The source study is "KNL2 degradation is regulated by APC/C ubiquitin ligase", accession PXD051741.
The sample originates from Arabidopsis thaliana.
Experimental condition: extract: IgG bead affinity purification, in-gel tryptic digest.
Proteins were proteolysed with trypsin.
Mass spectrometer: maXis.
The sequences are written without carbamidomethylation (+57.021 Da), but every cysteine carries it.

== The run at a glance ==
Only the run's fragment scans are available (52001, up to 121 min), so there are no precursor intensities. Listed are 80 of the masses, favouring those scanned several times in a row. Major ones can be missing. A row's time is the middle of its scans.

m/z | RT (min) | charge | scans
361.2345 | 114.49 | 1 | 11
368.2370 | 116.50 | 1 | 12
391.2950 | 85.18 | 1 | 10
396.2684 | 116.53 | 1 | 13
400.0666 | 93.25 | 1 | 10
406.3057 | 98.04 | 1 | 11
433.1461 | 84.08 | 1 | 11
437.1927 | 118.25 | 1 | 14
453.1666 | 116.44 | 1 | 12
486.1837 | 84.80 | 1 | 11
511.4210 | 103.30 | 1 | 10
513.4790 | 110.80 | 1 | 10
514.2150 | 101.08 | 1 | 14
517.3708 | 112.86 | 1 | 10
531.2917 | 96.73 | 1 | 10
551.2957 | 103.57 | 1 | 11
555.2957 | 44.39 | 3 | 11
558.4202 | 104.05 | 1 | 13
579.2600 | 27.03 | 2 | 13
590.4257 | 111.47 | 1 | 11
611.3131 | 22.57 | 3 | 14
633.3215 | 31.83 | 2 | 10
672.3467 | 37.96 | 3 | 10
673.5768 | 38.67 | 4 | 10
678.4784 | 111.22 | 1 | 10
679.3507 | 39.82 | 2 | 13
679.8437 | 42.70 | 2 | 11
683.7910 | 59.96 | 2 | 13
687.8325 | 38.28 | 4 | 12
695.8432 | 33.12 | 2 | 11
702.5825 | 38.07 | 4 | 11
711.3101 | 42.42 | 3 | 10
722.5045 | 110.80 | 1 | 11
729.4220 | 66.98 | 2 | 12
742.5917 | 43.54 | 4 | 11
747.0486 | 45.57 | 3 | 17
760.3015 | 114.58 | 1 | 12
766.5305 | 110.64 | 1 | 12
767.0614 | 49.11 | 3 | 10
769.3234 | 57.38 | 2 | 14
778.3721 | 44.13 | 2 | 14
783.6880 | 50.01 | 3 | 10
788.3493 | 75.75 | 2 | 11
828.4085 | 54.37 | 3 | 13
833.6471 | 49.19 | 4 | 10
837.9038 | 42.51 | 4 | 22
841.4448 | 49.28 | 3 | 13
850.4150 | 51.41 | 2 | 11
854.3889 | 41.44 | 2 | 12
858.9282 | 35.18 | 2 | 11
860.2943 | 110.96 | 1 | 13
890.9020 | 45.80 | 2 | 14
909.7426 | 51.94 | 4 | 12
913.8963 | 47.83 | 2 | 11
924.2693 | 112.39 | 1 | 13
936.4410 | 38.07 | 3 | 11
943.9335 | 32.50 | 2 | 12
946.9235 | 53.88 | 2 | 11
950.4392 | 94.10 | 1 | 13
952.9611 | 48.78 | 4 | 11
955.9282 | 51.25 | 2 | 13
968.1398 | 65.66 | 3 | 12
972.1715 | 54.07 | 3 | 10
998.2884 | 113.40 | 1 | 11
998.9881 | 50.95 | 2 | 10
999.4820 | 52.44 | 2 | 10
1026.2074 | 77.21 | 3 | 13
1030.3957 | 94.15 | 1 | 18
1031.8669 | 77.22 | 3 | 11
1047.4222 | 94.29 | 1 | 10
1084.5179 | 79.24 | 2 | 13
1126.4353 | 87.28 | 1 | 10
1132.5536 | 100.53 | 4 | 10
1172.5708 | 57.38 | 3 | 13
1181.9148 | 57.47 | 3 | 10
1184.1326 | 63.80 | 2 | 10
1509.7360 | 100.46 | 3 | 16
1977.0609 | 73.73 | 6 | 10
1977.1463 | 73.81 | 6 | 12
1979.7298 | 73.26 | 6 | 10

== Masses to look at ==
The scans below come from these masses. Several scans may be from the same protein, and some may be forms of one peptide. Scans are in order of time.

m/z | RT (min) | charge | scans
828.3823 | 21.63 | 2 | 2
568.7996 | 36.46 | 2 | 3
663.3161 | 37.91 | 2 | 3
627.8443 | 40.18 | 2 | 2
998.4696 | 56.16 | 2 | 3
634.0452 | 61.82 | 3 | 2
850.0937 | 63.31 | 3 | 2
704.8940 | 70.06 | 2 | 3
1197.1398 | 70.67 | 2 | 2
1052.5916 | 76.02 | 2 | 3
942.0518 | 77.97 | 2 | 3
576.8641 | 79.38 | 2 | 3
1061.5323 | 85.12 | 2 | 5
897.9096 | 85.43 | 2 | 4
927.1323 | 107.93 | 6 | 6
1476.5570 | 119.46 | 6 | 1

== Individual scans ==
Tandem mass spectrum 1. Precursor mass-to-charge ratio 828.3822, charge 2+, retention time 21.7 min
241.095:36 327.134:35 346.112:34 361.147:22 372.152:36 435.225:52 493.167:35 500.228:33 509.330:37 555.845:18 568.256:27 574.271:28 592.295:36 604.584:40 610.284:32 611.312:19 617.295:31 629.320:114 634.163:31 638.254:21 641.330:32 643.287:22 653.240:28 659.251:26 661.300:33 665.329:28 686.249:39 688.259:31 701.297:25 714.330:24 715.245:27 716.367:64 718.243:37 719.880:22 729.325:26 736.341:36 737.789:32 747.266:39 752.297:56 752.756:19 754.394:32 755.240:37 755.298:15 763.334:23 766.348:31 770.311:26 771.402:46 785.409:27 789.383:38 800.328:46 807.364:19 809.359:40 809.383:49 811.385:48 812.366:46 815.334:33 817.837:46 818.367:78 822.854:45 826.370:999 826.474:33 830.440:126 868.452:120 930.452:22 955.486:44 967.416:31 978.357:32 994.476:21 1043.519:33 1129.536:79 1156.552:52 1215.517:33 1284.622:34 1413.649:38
Likeliest peptide: NQEQNSSPPVGVEDR
Confidence in the match: probable
Peaks accounted for:
y7: 771.402
y8: 868.452
y9: 955.486
y11: 1156.552
y12: 1284.622
y13: 1413.649
b3: 372.152
b7-H2O: 770.311

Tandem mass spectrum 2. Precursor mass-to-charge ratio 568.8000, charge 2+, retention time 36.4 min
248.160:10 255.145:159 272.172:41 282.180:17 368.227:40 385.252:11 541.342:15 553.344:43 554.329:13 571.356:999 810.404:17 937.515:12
Likeliest peptide: GVGLSFGGDVTK
Confidence in the match: uncertain
Peaks accounted for:
y2: 248.160
y8: 810.404

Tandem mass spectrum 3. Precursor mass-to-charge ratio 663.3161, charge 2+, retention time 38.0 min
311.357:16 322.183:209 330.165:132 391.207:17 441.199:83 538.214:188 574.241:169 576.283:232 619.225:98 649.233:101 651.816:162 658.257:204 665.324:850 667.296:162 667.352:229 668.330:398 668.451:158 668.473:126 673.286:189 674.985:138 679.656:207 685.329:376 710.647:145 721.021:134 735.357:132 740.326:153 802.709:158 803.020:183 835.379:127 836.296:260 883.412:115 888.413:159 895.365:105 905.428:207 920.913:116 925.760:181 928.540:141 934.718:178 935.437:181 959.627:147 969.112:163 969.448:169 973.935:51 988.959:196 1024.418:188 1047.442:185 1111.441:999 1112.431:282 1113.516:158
Likeliest peptide: RFSGSSQQGVCI
Confidence in the match: probable
Peaks accounted for:
y5: 576.283
b3: 391.207
b9: 935.437

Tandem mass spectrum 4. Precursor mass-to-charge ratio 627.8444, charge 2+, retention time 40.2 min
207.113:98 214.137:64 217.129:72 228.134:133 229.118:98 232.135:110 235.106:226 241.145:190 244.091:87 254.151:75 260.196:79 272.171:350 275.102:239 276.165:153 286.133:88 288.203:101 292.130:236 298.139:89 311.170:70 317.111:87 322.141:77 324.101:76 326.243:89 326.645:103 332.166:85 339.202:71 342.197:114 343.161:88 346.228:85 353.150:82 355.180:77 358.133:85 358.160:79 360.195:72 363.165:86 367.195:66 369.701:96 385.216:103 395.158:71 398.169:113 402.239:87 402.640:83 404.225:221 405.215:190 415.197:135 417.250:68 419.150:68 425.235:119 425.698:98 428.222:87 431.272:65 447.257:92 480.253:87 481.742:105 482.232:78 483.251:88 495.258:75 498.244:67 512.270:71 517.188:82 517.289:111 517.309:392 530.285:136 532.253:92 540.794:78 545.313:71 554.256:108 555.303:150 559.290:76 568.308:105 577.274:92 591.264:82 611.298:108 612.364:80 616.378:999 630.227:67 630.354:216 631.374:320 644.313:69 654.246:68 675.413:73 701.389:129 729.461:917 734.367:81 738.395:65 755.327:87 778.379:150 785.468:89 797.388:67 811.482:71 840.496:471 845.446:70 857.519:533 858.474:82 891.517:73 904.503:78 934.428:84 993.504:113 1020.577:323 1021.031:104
Likeliest peptide: YAYQIVLQTR
Confidence in the match: secure
Peaks accounted for:
y2: 276.165
y3: 404.225
y4: 517.309
y5: 616.378
y6: 729.461
y7: 857.519
y8: 1020.577
b2: 235.106
b3: 398.169
y7-NH3: 840.496
a2: 207.113
internal-IVL: 326.243
internal-AYQ: 363.165
internal-YQI: 405.215

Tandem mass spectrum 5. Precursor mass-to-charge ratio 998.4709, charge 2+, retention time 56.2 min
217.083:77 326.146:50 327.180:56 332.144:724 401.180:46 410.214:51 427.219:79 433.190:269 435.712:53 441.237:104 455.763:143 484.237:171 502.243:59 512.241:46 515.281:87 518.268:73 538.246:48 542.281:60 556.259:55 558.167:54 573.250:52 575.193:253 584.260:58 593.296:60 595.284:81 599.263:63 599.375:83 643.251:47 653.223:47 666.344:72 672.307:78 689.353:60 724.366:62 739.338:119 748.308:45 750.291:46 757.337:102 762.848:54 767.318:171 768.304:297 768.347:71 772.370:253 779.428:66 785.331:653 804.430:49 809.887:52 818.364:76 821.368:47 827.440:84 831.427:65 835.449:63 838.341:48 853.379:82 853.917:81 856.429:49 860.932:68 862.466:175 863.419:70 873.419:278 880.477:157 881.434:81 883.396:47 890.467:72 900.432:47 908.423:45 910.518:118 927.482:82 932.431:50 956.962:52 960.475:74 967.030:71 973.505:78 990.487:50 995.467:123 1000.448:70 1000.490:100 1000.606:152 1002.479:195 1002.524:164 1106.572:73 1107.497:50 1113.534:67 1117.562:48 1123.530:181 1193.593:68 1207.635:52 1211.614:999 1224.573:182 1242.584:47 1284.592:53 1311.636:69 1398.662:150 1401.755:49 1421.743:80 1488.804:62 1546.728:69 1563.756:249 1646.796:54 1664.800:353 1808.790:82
Likeliest peptide: EEDNSPIPLQTPEITPES
Confidence in the match: probable
Peaks accounted for:
y3: 332.144
y4: 433.190
y7: 772.370
y8: 873.419
y11: 1211.614
y13: 1421.743
b5: 575.193
b7: 785.331
b9: 995.467
b10: 1123.530
b11: 1224.573
b14: 1563.756
b15: 1664.800
y2-H2O: 217.083
y11-H2O: 1193.593
b5-NH3: 558.167
b7-H2O: 767.318
b7-NH3: 768.304
b14-NH3: 1546.728
b15-H2O: 1646.796
a7: 757.337
internal-TPEI: 441.237
internal-PLQTPE: 666.344

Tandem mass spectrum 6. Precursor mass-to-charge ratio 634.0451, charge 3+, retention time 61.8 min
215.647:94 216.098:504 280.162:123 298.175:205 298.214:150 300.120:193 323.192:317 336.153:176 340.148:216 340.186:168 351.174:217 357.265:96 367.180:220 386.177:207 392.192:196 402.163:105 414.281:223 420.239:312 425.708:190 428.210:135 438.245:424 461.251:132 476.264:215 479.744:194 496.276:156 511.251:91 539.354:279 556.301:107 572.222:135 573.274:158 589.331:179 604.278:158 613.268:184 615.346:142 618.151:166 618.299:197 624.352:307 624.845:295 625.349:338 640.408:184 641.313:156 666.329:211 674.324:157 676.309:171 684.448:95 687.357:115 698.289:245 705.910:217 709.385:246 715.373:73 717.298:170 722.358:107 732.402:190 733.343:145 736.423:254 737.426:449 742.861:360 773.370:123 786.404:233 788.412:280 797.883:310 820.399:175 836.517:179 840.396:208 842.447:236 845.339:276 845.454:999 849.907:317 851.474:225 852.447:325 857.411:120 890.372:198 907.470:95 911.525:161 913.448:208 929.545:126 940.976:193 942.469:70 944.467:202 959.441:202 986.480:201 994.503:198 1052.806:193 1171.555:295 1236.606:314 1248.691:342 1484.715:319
Likeliest peptide: QILLALPSLVDISVPHGK
Confidence in the match: probable
Peaks accounted for:
y4: 438.245
y6: 624.352
y7: 737.426
y8: 852.447
y9²⁺: 476.264
y12: 1248.691
y12²⁺: 624.845
b5: 539.354
b8: 836.517
y12²⁺ iso1: 625.349

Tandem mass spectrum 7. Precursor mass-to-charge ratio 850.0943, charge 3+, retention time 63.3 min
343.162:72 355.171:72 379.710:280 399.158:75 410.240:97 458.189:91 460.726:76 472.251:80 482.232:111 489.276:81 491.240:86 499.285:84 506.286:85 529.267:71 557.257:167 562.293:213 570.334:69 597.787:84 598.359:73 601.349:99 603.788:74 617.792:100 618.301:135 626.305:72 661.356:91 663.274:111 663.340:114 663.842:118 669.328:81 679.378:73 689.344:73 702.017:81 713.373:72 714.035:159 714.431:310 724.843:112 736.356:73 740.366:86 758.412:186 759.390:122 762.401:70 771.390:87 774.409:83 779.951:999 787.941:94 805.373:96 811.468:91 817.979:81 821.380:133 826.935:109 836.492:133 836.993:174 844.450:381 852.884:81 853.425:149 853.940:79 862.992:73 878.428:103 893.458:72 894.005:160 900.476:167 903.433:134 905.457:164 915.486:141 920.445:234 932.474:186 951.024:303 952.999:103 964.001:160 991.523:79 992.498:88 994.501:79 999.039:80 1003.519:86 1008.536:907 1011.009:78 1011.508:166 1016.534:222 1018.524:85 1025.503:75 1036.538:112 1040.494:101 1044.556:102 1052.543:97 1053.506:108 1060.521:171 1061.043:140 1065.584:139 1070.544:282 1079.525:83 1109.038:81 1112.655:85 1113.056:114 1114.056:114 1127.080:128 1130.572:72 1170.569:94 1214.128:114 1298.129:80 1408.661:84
Likeliest peptide: AVASVAVAAASEIEAESSEITGSGSVR
Confidence in the match: probable
Peaks accounted for:
y6: 562.293
y7: 663.340
y9: 905.457
y10: 992.498
y11: 1079.525
y14: 1408.661
y21²⁺: 1025.503
b6: 499.285
b7: 598.359
b10: 811.468
y8-H2O: 758.412
y8-NH3: 759.390
y8-H2O²⁺: 379.710
b5-H2O: 410.240

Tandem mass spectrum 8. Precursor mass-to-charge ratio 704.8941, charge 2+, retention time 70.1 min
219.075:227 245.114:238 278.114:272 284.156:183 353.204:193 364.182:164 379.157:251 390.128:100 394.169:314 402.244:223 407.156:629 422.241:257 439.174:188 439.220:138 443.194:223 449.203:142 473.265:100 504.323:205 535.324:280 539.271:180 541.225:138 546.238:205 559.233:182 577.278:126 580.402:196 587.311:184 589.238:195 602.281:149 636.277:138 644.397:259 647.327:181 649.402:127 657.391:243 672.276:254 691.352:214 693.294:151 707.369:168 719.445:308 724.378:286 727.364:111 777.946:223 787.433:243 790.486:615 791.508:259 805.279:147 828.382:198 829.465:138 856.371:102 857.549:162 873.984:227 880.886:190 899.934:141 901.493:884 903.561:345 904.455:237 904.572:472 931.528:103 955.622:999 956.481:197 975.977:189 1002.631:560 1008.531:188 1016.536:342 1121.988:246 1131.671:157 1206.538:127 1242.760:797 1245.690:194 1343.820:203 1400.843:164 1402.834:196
Likeliest peptide: YNEVLAAILAFGK
Confidence in the match: secure
Peaks accounted for:
y4: 422.241
y5: 535.324
y7: 719.445
y8: 790.486
y9: 903.561
y10: 1002.631
y11: 1131.671
b2: 278.114
b3: 407.156
b3-NH3: 390.128
b5-NH3: 602.281
a3: 379.157

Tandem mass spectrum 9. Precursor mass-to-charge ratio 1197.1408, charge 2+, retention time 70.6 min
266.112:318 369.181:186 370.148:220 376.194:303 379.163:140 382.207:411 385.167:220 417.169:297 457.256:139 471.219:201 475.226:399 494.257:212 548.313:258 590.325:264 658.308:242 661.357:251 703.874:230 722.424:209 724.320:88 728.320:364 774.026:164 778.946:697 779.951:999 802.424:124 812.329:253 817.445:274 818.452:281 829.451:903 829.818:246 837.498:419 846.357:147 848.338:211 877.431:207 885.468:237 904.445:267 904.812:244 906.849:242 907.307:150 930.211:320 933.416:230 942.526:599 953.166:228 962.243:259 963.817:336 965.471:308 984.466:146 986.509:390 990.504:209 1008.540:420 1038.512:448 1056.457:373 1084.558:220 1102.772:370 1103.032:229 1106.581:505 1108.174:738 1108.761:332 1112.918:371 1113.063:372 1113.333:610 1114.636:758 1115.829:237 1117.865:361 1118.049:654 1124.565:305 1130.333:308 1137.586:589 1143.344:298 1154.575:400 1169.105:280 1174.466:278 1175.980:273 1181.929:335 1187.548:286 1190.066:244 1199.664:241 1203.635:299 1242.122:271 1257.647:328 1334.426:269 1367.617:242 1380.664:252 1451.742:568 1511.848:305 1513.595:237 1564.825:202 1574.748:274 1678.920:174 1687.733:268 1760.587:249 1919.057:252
Likeliest peptide: (+26)-NQILNLTTDNANILLQIDNAR
Confidence in the match: outside chance
Peaks accounted for:
y4: 475.226
y7: 829.451
y8: 942.526
b3: 382.207
b6: 722.424
b13: 1451.742
b14: 1564.825
b17: 1919.057

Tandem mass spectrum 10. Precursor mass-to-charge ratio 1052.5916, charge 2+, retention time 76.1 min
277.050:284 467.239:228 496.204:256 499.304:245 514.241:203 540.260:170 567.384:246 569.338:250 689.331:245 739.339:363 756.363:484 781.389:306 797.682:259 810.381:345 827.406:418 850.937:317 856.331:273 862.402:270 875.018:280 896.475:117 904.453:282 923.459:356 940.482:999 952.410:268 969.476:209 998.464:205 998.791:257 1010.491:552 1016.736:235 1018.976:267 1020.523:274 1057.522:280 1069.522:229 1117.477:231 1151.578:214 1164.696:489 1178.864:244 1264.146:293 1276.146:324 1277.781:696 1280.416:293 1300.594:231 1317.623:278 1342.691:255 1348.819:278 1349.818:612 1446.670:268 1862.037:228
Likeliest peptide: GGWDNLLAIIPGGSSVPLIPK
Confidence in the match: uncertain
Peaks accounted for:
y5: 567.384
y12: 1164.696
y13: 1277.781
y14: 1348.819
b7: 756.363
b8: 827.406
b9: 940.482
b7-NH3: 739.339
b8-NH3: 810.381
b9-NH3: 923.459

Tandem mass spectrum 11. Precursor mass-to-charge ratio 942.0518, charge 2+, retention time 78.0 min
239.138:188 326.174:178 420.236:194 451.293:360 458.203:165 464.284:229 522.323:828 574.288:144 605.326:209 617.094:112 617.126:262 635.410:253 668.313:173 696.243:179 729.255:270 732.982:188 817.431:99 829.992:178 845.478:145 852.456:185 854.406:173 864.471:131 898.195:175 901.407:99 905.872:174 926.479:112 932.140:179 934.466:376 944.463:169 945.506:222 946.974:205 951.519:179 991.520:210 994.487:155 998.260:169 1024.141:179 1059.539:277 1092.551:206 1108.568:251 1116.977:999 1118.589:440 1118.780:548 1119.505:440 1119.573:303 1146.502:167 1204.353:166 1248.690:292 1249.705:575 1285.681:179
Against scan 6, this peptide measures about 17.02 Da lighter. Shared peaks include that scan's y8 and y12. Moved by the same mass: scan 6's b5 to 522.323.
Likeliest peptide: (pyro)-QILLALPSLVDISVPHGK
Confidence in the match: probable
Peaks accounted for:
y8: 852.456
y9: 951.519
y12: 1248.690
y16²⁺: 829.992
b4: 451.293
b5: 522.323
b6: 635.410
y4-H2O: 420.236

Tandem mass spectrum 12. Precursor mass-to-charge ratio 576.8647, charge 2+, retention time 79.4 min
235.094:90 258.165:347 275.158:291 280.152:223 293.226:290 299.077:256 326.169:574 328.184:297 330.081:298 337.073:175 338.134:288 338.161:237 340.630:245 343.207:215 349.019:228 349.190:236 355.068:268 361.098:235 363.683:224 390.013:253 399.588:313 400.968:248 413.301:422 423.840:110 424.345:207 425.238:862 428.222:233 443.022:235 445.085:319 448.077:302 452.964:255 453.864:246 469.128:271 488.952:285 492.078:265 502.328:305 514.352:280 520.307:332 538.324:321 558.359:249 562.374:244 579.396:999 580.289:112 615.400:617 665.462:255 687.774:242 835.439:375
Likeliest peptide: (+26)-IADVLLLLEK
Confidence in the match: uncertain
Peaks accounted for:
y4: 502.328
y5: 615.400
b3: 326.169
b4: 425.238
b5: 538.324
b5-H2O: 520.307
internal-DVL: 328.184

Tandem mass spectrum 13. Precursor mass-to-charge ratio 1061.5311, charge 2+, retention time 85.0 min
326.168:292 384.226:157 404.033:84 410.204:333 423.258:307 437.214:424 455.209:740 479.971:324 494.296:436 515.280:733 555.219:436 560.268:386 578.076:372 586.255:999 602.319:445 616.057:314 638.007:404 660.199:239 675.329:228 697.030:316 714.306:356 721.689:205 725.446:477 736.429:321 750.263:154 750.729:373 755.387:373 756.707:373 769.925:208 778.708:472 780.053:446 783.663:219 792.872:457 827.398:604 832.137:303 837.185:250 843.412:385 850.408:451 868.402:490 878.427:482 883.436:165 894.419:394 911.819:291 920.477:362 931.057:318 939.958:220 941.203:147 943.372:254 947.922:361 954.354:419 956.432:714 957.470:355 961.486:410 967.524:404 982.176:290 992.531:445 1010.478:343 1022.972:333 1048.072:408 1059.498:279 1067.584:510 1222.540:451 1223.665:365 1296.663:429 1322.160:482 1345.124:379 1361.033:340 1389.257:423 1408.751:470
Likeliest peptide: (+26)-ADLEMQIESLTEELAYLK
Confidence in the match: probable
Peaks accounted for:
y3: 423.258
y4: 494.296
y6: 736.429
y12: 1408.751
b3: 326.168
b4: 455.209
b5: 586.255
b6: 714.306
b7: 827.398
b8: 956.432

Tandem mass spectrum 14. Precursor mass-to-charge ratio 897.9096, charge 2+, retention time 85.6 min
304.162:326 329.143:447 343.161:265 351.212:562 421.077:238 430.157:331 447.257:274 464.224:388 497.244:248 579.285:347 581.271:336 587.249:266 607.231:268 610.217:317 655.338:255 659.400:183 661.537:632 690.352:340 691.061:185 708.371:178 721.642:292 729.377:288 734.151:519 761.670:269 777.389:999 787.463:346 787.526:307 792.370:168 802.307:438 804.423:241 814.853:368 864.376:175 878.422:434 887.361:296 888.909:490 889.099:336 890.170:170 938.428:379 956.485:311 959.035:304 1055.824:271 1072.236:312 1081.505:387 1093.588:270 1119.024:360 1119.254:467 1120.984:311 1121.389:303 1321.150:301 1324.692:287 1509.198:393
Likeliest peptide: none found

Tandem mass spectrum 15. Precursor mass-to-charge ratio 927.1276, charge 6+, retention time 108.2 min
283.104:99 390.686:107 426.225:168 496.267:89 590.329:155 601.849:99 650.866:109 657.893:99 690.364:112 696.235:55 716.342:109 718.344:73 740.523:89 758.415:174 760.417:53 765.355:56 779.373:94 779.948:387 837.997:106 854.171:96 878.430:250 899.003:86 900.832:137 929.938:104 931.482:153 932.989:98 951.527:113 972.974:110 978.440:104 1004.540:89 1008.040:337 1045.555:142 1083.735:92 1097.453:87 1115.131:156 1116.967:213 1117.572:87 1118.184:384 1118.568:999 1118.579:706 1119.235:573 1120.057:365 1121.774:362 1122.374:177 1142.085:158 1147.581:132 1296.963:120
Likeliest peptide: unknown

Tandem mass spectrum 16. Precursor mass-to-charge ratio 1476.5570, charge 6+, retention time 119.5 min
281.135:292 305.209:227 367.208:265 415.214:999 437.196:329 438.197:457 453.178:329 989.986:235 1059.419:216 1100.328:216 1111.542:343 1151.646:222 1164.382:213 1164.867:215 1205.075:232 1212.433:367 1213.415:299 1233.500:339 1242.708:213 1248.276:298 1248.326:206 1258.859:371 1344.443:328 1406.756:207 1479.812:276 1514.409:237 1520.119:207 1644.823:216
Likeliest peptide: none found

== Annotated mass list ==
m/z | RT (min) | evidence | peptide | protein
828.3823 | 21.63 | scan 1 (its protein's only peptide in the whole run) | NQEQNSSPPVGVEDR | E3 ubiquitin-protein ligase RMA (A0A178VX87) (rests on one peptide)
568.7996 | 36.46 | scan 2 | GVGLSFGGDVTK (uncertain) | PAPP5, if the peptide is right
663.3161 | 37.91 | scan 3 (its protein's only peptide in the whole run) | RFSGSSQQGVCI | Uncharacterized protein (A0A654FDD7) (rests on one peptide)
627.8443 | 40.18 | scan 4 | YAYQIVLQTR | PAPP5
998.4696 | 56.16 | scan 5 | EEDNSPIPLQTPEITPES | COG8
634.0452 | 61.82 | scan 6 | QILLALPSLVDISVPHGK | PAPP5
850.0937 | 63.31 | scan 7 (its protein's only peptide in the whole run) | AVASVAVAAASEIEAESSEITGSGSVR | AT5g12010/F14F18_180 (Q9LYH2) (rests on one peptide)
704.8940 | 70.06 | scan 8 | YNEVLAAILAFGK | At1g15480
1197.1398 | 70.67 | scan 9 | (+26)-NQILNLTTDNANILLQIDNAR (only a guess) | KRT10 of Homo sapiens (or a close relative), a contaminant, if the peptide is right
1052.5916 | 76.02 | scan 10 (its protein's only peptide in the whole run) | GGWDNLLAIIPGGSSVPLIPK (uncertain) | At5g08530, if the peptide is right (rests on one peptide)
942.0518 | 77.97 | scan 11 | (pyro)-QILLALPSLVDISVPHGK | PAPP5
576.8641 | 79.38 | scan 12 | (+26)-IADVLLLLEK (only a guess) | At1g15480, if the peptide is right
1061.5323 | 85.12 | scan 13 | (+26)-ADLEMQIESLTEELAYLK | KRT10 of Homo sapiens (or a close relative), a contaminant
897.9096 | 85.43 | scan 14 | unassigned | -
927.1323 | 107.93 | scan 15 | unassigned | -
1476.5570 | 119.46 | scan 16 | unassigned | -

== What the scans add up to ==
- Scans 4, 6 and 11: 2 peptides of Serine/threonine-protein phosphatase 5 (PAPP5, Q84XU2). These scans cover residues 248-275 of its 538 residues. Scan 2 may belong here too.